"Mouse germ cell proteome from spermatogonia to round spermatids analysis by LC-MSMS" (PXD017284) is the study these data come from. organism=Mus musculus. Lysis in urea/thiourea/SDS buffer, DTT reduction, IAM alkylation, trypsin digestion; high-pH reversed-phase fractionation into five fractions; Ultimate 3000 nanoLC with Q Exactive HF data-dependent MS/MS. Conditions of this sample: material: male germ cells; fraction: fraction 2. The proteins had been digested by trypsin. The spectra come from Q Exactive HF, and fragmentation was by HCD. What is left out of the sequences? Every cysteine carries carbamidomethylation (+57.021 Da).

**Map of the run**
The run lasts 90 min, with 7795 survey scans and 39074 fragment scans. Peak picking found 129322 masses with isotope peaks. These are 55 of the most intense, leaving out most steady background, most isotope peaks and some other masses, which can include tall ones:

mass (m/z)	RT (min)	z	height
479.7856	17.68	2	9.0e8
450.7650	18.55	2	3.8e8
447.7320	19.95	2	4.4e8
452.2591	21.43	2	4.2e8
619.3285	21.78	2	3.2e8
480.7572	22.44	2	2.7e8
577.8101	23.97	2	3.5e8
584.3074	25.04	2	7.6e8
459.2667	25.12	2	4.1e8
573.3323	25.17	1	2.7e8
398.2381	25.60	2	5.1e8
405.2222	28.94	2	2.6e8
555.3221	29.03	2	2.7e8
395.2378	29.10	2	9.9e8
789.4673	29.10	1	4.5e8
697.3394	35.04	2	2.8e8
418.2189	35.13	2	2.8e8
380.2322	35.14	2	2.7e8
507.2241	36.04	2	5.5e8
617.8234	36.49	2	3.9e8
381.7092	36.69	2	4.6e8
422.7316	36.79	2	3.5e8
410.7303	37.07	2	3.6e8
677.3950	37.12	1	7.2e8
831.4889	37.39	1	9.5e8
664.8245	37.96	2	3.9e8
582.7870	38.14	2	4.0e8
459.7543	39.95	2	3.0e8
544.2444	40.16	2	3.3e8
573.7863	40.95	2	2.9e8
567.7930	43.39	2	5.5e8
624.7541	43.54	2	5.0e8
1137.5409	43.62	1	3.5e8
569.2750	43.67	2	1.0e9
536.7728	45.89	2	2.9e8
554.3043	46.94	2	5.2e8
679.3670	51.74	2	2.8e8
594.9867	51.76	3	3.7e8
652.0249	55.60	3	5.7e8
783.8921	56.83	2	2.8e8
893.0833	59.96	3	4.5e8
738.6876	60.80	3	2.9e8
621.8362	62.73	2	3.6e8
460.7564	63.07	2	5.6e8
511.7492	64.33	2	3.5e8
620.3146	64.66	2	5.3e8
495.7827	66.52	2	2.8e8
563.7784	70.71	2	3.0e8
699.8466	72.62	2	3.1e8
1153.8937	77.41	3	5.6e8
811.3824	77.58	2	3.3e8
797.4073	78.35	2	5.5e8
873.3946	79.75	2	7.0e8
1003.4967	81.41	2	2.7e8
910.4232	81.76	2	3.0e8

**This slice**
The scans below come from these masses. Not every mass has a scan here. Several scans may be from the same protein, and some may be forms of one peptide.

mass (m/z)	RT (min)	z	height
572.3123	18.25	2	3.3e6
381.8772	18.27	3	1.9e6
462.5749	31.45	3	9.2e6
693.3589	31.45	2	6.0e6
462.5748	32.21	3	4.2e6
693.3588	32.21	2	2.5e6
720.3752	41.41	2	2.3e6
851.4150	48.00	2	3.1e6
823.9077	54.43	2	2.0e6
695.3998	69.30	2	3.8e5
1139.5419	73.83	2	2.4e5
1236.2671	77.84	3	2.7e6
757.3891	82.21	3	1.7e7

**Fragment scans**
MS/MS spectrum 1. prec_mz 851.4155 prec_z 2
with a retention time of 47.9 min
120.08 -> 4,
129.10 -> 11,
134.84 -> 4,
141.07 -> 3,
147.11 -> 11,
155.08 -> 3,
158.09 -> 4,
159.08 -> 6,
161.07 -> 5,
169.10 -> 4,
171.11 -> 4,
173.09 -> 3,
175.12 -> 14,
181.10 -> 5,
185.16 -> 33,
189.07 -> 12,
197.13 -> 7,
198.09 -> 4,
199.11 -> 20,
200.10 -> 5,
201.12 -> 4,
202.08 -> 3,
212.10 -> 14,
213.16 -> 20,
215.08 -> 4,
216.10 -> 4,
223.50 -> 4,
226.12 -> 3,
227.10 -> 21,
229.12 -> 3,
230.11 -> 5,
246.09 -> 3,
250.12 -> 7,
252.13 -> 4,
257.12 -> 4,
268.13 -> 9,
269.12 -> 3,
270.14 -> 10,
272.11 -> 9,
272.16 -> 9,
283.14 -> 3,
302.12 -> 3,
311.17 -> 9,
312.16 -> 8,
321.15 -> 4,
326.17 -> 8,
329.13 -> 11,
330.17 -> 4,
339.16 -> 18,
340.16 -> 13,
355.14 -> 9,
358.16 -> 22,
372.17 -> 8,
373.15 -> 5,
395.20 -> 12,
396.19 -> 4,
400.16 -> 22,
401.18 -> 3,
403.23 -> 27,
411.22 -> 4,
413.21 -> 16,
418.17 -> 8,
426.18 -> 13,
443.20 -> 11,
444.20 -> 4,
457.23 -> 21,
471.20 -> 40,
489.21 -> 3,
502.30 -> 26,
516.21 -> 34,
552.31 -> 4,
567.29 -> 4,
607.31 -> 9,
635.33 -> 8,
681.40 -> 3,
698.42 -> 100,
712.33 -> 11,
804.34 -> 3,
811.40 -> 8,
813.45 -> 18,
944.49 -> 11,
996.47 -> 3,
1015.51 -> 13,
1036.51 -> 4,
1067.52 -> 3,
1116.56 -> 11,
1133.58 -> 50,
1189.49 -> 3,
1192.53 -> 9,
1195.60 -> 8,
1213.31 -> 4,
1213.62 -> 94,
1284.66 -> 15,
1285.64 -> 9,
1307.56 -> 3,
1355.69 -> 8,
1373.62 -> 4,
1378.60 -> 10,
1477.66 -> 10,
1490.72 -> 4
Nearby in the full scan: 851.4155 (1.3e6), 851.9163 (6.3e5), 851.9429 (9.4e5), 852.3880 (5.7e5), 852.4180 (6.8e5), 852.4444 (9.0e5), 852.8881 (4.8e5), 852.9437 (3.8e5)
What it could be:
#1 GMGTAAPTAMDPVVGQAK | 99%
Source protein: Nonsense-mediated mRNA decay factor SMG9 (Smg9, Q9DB90)
Labelled peaks:
147.11 → y1
403.23 → y4
502.30 → y5
698.42 → y7
813.45 → y8
944.49 → y9
1015.51 → y10
1116.56 → y11
1213.62 → y12
607.31 → y12 2+
1284.66 → y13
1355.69 → y14
189.07 → b2
246.09 → b3
418.17 → b5
489.21 → b6
129.10 → y1-H2O
201.12 → y2-NH3
681.40 → y7-NH3
1195.60 → y12-H2O
329.13 → b4-H2O
400.16 → b5-H2O
471.20 → b6-H2O
161.07 → a2
141.07 → internal GT-H2O
155.08 → internal TA-H2O
159.08 → internal GT
169.10 → internal AP
171.11 → internal PT-CO
173.09 → internal TA
181.10 → internal PT-H2O
197.13 → internal PV
199.11 → internal PT
200.10 → internal QA
212.10 → internal GTA-H2O
230.11 → internal GTA
252.13 → internal APT-H2O
257.12 → internal GQA
270.14 → internal APT
312.16 → internal DPV
401.18 → internal PTAM
411.22 → internal DPVV
516.21 → internal PTAMD
552.31 → internal PVVGQA
Probably co-isolated: VIEDLPSNTVSSSNLK (2+), giving b2 213.16, b4 457.23, y6 635.33, y11 1133.58, y14 1490.72

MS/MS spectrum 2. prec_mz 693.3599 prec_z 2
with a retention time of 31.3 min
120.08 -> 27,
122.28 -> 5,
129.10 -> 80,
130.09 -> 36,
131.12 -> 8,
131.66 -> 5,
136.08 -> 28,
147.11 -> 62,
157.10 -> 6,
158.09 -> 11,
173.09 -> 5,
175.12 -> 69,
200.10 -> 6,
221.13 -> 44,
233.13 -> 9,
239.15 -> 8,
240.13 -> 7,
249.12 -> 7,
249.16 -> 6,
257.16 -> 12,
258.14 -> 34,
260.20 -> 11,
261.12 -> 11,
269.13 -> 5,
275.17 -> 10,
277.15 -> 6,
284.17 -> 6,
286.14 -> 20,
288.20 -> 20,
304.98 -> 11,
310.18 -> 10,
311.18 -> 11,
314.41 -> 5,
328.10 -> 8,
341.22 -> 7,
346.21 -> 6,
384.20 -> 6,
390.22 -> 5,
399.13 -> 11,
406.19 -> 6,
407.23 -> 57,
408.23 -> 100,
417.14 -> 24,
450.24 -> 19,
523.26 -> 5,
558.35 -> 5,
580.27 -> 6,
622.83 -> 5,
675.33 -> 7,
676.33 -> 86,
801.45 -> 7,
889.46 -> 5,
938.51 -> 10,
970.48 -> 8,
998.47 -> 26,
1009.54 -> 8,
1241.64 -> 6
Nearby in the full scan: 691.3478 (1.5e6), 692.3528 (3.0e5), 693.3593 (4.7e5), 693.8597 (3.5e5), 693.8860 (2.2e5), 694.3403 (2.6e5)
What it could be:
#1 TFQAHQN[Deamidated]GLLQK | 98%
Source protein: Thioredoxin reductase 3 (Txnrd3, Q99MD6)
Labelled peaks:
147.11 → y1
275.17 → y2
801.45 → y7
1009.54 → y9
249.12 → b2
998.47 → b9
129.10 → y1-H2O
130.09 → y1-NH3
257.16 → y2-H2O
258.14 → y2-NH3
221.13 → a2
286.14 → internal N[Deamidated]GL
120.08 → imm F

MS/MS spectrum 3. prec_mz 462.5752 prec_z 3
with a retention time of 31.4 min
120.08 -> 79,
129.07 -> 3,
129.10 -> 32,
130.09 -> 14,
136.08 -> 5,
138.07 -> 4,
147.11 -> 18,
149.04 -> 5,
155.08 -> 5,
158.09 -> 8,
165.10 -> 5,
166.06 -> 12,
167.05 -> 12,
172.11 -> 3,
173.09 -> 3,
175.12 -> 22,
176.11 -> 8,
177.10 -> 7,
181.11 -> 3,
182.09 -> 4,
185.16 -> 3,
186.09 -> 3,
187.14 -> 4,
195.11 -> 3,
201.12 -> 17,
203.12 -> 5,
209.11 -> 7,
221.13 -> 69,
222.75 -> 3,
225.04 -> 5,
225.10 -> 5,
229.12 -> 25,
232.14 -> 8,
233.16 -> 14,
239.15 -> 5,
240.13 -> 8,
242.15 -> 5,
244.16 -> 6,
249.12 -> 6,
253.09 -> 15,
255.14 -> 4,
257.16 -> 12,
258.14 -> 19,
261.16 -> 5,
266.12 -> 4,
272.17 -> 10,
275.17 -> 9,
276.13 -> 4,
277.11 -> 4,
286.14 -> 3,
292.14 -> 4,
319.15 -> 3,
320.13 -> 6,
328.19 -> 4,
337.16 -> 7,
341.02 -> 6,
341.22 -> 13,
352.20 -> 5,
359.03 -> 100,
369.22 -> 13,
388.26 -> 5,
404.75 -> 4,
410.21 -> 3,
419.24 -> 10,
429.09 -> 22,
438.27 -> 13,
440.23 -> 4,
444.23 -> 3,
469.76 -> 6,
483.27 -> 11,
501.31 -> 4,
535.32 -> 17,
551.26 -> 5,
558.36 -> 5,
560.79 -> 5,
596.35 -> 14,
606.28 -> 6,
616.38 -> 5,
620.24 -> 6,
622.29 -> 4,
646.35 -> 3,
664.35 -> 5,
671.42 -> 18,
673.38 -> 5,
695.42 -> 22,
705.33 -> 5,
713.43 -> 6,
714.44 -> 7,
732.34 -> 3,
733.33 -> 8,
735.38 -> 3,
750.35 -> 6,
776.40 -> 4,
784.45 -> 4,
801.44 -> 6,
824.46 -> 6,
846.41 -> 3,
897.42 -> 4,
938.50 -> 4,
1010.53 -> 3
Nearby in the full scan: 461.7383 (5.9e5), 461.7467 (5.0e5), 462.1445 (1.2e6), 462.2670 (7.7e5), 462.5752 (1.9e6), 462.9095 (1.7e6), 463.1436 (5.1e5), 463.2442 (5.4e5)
The same neutral mass as scan 2, at another charge and at about the same time. The peaks in common include scan 2's b2, y1, y2 and y7.
What it could be:
#1 TFQAHQN[Deamidated]GLLQK | 98%
Source protein: Thioredoxin reductase 3 (Txnrd3, Q99MD6)
Labelled peaks:
147.11 → y1
275.17 → y2
388.26 → y3
558.36 → y5
673.38 → y6
801.44 → y7
938.50 → y8
469.76 → y8 2+
249.12 → b2
129.10 → y1-H2O
130.09 → y1-NH3
257.16 → y2-H2O
258.14 → y2-NH3
560.79 → y10-NH3 2+
221.13 → a2
286.14 → internal N[Deamidated]GL
337.16 → internal QAH
120.08 → imm F

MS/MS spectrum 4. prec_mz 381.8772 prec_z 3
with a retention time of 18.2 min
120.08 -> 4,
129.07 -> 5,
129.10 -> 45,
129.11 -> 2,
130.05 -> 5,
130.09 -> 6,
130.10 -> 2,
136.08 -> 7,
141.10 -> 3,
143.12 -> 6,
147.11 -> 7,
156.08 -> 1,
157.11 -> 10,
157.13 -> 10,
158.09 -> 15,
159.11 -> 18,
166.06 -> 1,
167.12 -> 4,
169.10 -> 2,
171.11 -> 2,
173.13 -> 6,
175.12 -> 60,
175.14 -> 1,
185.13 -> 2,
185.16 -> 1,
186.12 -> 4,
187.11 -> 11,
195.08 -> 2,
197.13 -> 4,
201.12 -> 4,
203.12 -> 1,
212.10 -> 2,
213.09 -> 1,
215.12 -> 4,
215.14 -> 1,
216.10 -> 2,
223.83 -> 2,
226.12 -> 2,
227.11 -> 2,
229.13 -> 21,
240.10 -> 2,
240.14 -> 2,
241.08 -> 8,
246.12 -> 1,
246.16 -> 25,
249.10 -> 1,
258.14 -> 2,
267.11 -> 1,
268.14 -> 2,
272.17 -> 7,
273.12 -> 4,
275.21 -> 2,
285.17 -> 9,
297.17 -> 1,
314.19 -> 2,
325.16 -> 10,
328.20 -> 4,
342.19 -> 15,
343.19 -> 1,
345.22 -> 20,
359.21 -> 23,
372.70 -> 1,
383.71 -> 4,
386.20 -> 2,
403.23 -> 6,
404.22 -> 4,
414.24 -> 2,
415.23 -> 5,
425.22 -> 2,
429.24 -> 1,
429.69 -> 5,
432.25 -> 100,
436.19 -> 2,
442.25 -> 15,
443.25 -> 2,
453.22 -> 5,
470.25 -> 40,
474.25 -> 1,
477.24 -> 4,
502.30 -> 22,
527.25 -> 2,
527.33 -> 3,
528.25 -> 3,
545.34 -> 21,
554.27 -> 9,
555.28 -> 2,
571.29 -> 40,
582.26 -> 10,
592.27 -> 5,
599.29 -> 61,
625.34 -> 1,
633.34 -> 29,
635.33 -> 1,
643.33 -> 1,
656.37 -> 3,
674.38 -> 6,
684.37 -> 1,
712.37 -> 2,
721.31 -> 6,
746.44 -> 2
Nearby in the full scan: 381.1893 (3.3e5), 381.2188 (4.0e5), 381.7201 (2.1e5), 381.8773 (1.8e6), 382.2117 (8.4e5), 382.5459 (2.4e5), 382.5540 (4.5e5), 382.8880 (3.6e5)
What it could be:
#1 RQGQELSVAR | 99%
Source protein: UBX domain-containing protein 1 (Ubxn1, Q922Y1)
Labelled peaks:
175.12 → y1
246.16 → y2
345.22 → y3
432.25 → y4
545.34 → y5
674.38 → y6
285.17 → b2
342.19 → b3
470.25 → b4
599.29 → b5
712.37 → b6
157.11 → y1-H2O
158.09 → y1-NH3
229.13 → y2-NH3
328.20 → y3-NH3
414.24 → y4-H2O
415.23 → y4-NH3
527.33 → y5-H2O
656.37 → y6-H2O
268.14 → b2-NH3
325.16 → b3-NH3
453.22 → b4-NH3
227.11 → b4-NH3 2+
582.26 → b5-NH3
129.11 → a1
314.19 → a3
442.25 → a4
571.29 → a5
684.37 → a6
143.12 → internal VA-CO
159.11 → internal SV-CO
169.10 → internal SV-H2O
171.11 → internal VA
173.13 → internal LS-CO
187.11 → internal SV
201.12 → internal LS
258.14 → internal SVA

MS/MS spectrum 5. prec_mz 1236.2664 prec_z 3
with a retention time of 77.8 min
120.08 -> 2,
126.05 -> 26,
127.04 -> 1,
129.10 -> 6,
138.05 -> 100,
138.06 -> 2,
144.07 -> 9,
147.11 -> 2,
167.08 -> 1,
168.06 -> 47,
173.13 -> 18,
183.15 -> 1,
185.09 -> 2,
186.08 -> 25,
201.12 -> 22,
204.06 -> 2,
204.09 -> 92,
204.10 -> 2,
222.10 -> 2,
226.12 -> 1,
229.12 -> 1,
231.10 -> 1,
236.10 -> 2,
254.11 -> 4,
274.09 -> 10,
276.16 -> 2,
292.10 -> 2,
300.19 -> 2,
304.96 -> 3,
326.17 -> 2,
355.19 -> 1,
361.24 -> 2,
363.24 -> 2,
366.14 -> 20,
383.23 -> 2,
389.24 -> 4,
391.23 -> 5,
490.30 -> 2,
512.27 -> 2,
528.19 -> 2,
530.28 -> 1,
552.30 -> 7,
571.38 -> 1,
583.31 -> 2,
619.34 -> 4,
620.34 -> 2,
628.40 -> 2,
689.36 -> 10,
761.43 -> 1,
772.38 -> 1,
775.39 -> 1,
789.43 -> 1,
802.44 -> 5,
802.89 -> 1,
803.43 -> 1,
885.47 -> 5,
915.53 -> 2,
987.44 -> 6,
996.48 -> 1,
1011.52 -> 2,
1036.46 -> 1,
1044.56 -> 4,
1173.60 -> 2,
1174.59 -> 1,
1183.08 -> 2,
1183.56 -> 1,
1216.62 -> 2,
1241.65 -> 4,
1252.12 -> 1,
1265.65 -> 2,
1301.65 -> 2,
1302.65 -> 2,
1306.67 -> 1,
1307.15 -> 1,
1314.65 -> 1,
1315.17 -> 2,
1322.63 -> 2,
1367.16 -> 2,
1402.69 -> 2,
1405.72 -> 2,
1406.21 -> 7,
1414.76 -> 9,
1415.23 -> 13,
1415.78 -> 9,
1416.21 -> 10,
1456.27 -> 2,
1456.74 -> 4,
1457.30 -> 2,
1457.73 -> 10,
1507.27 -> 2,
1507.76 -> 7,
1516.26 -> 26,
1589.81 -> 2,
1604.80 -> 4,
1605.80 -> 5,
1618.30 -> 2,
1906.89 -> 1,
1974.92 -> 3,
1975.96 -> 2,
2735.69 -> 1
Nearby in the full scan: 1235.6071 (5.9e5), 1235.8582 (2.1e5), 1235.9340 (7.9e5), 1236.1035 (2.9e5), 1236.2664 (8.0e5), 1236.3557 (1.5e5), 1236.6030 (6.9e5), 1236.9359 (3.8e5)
What it could be:
#1 TVVTEAGNLLKDNATQEEILHYLEK carrying about 876 Da of N-glycan of unsettled composition, taking the precursor as the M+2 isotope peak | 90%
Source protein: Prosaposin (Psap, Q61207)
Labelled peaks:
147.11 → y1
276.16 → y2
389.24 → y3
552.30 → y4
689.36 → y5
802.44 → y6
915.53 → y7
1044.56 → y8
1173.60 → y9
1301.65 → y10
1402.69 → y11
201.12 → b2
300.19 → b3
530.28 → b5
772.38 → b8
885.47 → b9
1241.65 → b12
129.10 → y1-H2O
1456.74 → y12-NH3
383.23 → b4-H2O
512.27 → b5-H2O
583.31 → b6-H2O
173.13 → a2
138.05 → HexNAc fragment
144.07 → HexNAc fragment
168.06 → HexNAc-2H2O
186.08 → HexNAc-H2O
204.09 → HexNAc
366.14 → HexHexNAc
528.19 → Hex2HexNAc
1414.76 → Y0 2+
1516.26 → Y1 2+
231.10 → internal TE
1302.65 → y10 iso1

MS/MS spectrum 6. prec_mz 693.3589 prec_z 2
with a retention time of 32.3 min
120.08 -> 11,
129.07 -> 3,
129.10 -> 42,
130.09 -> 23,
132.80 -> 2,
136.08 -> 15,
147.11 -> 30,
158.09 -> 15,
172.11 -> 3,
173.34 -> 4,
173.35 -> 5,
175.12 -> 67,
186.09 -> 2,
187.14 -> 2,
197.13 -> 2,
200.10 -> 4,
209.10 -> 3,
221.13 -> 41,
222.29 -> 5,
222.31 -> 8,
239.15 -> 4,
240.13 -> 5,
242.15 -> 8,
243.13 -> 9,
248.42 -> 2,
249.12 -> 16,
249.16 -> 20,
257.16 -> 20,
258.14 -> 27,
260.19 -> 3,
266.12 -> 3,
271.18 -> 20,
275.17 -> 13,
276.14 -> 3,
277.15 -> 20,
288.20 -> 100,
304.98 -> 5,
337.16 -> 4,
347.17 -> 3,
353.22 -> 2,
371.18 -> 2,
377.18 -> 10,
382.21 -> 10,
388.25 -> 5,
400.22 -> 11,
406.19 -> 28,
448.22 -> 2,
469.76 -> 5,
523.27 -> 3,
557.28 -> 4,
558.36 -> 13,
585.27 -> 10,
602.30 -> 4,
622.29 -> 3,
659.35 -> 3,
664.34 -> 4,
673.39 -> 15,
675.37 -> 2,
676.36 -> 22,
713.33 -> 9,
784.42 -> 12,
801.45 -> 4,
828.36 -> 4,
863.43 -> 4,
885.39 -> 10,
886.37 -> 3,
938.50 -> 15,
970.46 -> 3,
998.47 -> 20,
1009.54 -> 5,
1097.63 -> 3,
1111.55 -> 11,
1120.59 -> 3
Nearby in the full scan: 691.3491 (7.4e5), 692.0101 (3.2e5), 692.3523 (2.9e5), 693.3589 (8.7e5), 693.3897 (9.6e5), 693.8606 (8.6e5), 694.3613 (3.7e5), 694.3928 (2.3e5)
Same neutral mass as scan 3, in a different charge state. Shared peaks include scan 3's y1, y2, y3, y5, y6, y7, y8 and y8 2+.
What it could be:
#1 TFQAHQN[Deamidated]GLLQK | 99%
Source protein: Thioredoxin reductase 3 (Txnrd3, Q99MD6)
Labelled peaks:
147.11 → y1
275.17 → y2
388.25 → y3
558.36 → y5
673.39 → y6
801.45 → y7
938.50 → y8
469.76 → y8 2+
1009.54 → y9
249.12 → b2
377.18 → b3
448.22 → b4
585.27 → b5
713.33 → b6
828.36 → b7
885.39 → b8
998.47 → b9
1111.55 → b10
129.10 → y1-H2O
130.09 → y1-NH3
257.16 → y2-H2O
258.14 → y2-NH3
784.42 → y7-NH3
221.13 → a2
557.28 → a5
337.16 → internal QAH
347.17 → internal FQA
120.08 → imm F

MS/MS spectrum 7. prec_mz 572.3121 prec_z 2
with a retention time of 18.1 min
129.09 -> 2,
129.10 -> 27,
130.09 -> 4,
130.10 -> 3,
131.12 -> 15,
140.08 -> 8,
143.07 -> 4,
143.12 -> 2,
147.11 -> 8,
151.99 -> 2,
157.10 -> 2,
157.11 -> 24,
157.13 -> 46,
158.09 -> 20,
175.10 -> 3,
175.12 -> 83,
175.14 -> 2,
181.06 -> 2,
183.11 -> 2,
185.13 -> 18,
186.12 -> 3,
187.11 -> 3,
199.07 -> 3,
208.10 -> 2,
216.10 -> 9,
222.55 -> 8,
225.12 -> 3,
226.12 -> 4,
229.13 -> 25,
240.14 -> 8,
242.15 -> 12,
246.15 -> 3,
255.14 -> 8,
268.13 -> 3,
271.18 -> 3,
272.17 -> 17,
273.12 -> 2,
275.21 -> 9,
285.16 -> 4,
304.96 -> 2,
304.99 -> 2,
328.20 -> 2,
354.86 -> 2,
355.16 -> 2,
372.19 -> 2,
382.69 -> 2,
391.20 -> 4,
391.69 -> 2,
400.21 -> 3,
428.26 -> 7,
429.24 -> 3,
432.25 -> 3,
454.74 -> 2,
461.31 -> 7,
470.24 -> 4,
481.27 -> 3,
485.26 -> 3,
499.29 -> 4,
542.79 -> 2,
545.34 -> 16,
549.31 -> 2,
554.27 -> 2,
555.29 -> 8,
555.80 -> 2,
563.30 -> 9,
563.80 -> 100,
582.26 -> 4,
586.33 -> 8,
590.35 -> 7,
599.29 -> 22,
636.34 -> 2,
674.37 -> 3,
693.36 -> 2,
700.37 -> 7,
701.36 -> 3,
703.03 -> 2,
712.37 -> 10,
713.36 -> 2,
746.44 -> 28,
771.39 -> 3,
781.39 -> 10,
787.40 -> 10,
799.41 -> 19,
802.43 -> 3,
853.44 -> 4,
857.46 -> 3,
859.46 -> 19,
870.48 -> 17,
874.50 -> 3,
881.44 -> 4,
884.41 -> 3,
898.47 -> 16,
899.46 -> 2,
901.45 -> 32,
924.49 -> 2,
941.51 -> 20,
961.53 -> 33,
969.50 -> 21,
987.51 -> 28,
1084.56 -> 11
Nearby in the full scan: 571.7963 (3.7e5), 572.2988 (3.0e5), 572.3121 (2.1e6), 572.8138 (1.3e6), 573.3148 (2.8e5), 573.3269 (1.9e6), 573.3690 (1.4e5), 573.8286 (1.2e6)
The same neutral mass as scan 4, at another charge and at about the same time. The peaks in common include that scan's b4, b5, b6, y1, y2, y4, y5 and y6.
What it could be:
#1 RQGQELSVAR | 99%
Source protein: UBX domain-containing protein 1 (Ubxn1, Q922Y1)
Labelled peaks:
175.12 → y1
246.15 → y2
432.25 → y4
545.34 → y5
674.37 → y6
802.43 → y7
859.46 → y8
987.51 → y9
285.16 → b2
470.24 → b4
599.29 → b5
712.37 → b6
799.41 → b7
400.21 → b7 2+
898.47 → b8
969.50 → b9
485.26 → b9 2+
157.11 → y1-H2O
158.09 → y1-NH3
229.13 → y2-NH3
328.20 → y3-NH3
268.13 → b2-NH3
582.26 → b5-NH3
781.39 → b7-H2O
391.20 → b7-H2O 2+
391.69 → b7-NH3 2+
881.44 → b8-NH3
870.48 → a8
941.51 → a9
563.30 → parent-H2O 2+
563.80 → parent-NH3 2+
187.11 → internal SV

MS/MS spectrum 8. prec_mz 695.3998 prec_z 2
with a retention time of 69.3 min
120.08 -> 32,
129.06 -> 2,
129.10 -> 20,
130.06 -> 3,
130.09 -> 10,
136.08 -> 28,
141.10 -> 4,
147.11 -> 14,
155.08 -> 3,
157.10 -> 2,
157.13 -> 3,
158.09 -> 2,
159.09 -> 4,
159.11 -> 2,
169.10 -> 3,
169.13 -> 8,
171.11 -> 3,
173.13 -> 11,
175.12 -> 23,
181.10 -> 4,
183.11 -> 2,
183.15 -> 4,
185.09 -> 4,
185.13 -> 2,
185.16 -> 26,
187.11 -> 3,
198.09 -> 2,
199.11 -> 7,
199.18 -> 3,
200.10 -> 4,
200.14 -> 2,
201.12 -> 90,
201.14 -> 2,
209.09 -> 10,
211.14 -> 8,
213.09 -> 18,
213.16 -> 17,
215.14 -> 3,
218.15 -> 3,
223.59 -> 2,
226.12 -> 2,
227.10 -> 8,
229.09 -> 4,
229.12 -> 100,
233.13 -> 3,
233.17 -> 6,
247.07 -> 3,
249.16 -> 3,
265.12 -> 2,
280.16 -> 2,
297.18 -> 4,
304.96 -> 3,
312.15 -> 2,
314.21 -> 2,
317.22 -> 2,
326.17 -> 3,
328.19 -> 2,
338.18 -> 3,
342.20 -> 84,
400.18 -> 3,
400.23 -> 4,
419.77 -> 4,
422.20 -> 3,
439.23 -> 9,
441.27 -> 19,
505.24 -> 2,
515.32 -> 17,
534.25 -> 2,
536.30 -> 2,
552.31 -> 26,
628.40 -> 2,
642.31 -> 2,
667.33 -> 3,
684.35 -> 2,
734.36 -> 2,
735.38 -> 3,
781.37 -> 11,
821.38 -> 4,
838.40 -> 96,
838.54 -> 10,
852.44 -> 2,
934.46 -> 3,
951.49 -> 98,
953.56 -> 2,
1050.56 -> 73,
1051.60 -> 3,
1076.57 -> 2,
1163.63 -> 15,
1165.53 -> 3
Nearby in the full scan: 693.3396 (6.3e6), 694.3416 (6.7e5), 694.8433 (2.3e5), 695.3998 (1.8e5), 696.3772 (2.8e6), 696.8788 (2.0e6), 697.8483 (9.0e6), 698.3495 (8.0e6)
What it could be:
#1 EPIPDPLLPTVAK | 99%
Source protein: Guanine nucleotide exchange factor subunit RIC1 (Ric1, Q69ZJ7)
Labelled peaks:
147.11 → y1
218.15 → y2
317.22 → y3
515.32 → y5
628.40 → y6
838.54 → y8
419.77 → y8 2+
953.56 → y9
227.10 → b2
129.10 → y1-H2O
130.09 → y1-NH3
200.14 → y2-H2O
201.12 → y2-NH3
209.09 → b2-H2O
534.25 → b5-H2O
199.11 → a2
Probably co-isolated: DIIVIGNDITYR (2+), giving y1 175.12, b2 229.12, y2 338.18, b3 342.20, y3 439.23, b4 441.27, y4 552.31, y5 667.33, y7 838.40, y8 951.49, y9 1050.56

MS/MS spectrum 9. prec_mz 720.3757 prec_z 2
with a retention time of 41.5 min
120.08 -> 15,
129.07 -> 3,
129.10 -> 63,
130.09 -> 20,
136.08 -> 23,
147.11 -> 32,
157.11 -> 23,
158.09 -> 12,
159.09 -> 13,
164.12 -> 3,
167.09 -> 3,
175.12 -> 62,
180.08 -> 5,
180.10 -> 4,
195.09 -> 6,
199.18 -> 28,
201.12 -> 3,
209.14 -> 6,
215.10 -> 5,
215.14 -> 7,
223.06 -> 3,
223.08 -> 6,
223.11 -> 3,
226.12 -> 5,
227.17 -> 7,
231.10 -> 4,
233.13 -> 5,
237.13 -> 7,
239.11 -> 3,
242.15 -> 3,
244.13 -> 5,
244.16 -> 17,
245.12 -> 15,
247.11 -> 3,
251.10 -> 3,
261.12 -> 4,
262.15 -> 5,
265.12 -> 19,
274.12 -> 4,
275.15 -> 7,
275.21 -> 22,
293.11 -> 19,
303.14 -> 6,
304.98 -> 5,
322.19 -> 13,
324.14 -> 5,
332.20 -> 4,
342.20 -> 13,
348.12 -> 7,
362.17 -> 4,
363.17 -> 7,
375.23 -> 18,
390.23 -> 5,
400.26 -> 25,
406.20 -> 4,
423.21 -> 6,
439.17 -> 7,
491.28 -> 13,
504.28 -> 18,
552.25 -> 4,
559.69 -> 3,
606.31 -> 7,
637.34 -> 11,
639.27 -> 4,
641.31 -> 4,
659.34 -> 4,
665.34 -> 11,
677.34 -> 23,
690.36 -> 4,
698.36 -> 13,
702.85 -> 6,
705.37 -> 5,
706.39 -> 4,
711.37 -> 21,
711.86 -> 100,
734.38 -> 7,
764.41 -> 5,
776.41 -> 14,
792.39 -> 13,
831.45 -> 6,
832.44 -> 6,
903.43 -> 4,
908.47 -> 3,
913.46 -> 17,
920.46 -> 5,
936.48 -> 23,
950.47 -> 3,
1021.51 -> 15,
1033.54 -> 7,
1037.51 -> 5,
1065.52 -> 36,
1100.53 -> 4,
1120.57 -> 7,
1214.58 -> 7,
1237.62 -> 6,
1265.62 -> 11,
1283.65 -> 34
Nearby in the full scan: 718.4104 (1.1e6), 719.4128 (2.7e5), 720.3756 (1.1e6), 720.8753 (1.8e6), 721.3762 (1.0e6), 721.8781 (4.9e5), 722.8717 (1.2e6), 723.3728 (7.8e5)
What it could be:
#1 RYVSSLTEEISR | 99%
Source protein: Protein ERGIC-53 (Lman1, Q9D0F3)
Labelled peaks:
175.12 → y1
262.15 → y2
375.23 → y3
504.28 → y4
734.38 → y6
1021.51 → y9
1120.57 → y10
1283.65 → y11
706.39 → b6
936.48 → b8
1065.52 → b9
1265.62 → b11
157.11 → y1-H2O
158.09 → y1-NH3
245.12 → y2-NH3
303.14 → b2-NH3
711.37 → parent-H2O 2+
711.86 → parent-NH3 2+
136.08 → imm Y

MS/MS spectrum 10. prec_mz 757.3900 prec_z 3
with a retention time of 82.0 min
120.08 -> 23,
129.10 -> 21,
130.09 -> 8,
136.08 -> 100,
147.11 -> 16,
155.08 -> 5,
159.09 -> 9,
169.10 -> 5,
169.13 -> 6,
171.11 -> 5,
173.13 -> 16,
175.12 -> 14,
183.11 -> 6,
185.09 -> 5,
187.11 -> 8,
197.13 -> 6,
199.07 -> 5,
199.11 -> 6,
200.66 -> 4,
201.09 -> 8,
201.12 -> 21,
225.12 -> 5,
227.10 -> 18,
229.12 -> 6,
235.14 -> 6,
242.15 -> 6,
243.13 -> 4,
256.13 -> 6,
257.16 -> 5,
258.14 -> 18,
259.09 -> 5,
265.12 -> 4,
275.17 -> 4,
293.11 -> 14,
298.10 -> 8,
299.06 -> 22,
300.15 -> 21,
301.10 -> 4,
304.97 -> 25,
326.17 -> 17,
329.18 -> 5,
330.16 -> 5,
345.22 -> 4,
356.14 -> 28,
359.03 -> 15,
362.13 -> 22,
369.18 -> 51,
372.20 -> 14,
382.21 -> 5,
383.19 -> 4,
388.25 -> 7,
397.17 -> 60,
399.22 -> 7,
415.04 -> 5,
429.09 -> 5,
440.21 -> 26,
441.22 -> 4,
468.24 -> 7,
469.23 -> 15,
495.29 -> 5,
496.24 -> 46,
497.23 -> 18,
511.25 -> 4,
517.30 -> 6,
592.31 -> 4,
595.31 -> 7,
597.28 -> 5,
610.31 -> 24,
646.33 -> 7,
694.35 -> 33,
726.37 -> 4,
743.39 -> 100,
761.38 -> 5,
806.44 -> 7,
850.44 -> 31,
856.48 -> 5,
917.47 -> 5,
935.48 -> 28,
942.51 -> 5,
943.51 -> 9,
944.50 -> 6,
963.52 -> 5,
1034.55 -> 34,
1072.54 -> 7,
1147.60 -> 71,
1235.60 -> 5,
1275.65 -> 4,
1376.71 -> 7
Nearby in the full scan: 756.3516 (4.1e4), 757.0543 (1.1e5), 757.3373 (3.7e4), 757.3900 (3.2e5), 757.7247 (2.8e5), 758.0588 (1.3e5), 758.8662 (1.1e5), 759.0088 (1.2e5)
What it could be:
#1 [Gln->pyro-Glu]-QADVVVAEVTQPSLGVGYELGR | 99%
Source protein: 5-hydroxymethyl-dUMP N-hydrolase (Dnph1, Q80VJ3)
Labelled peaks:
175.12 → y1
345.22 → y3
694.35 → y6
850.44 → y8
963.52 → y9
1147.60 → y11
1376.71 → y13
298.10 → b3
397.17 → b4
496.24 → b5
595.31 → b6
155.08 → a2
369.18 → a4
468.24 → a5
258.14 → internal SLG
300.15 → internal VAE
329.18 → internal VTQ
330.16 → internal EVT
399.22 → internal VVAE
136.08 → imm Y
Probably co-isolated: LGPGGLDPVEVYESLPEELQK (3+), giving y1 147.11, b2 171.11, y2 275.17, b5 382.21, y3 388.25, b6 495.29, y4 517.30, b7 610.31, y6 743.39, b9 806.44, b10 935.48, b11 1034.55, y10 1235.60

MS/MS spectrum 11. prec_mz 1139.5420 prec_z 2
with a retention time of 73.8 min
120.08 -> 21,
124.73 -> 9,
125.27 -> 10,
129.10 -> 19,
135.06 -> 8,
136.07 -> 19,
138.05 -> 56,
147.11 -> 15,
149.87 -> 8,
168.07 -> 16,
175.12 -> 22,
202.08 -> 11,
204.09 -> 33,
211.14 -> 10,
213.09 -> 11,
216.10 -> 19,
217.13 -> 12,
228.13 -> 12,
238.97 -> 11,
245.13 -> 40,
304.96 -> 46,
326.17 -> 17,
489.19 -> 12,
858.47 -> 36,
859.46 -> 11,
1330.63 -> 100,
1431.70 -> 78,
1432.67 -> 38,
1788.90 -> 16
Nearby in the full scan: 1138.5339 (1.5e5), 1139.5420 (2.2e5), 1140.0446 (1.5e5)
What it could be:
#1 SQSADPFITPEMDAGISNIQR via the M+1 peak | 90%
Source protein: Guanine nucleotide exchange factor subunit RIC1 (Ric1, Q69ZJ7)
Labelled peaks:
175.12 → y1
858.47 → y8
1330.63 → y12
1431.70 → y13
1788.90 → y16
216.10 → b2
489.19 → b5
202.08 → internal SN
213.09 → internal DP
217.13 → internal PF-CO
228.13 → internal NI
245.13 → internal PF
120.08 → imm F

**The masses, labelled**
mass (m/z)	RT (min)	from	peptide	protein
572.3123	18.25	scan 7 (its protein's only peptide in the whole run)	RQGQELSVAR	Ubxn1 (rests on one peptide)
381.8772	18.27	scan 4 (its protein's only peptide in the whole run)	RQGQELSVAR	Ubxn1 (rests on one peptide)
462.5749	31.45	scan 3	TFQAHQN[Deamidated]GLLQK	Txnrd3
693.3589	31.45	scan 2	TFQAHQN[Deamidated]GLLQK	Txnrd3
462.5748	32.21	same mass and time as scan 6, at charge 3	TFQAHQN[Deamidated]GLLQK	Txnrd3
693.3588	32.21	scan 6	TFQAHQN[Deamidated]GLLQK	Txnrd3
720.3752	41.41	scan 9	RYVSSLTEEISR	Lman1
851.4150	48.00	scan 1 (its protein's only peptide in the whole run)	GMGTAAPTAMDPVVGQAK	Smg9 (rests on one peptide)
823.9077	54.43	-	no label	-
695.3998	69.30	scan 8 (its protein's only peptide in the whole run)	EPIPDPLLPTVAK	Ric1 (rests on one peptide)
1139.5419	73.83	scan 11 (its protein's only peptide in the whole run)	SQSADPFITPEMDAGISNIQR via the M+1 peak	Ric1 (rests on one peptide)
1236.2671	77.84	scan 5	TVVTEAGNLLKDNATQEEILHYLEK with an N-glycan of about 876 Da, composition not settled, taking the precursor as the M+2 isotope peak	Psap
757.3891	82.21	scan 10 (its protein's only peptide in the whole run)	[Gln->pyro-Glu]-QADVVVAEVTQPSLGVGYELGR	Dnph1 (rests on one peptide)

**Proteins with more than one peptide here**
- Scans 8 and 11: 2 peptides of Guanine nucleotide exchange factor subunit RIC1 (Ric1, Q69ZJ7). These scans cover residues 876-888 and 1148-1168 of its 1422 residues.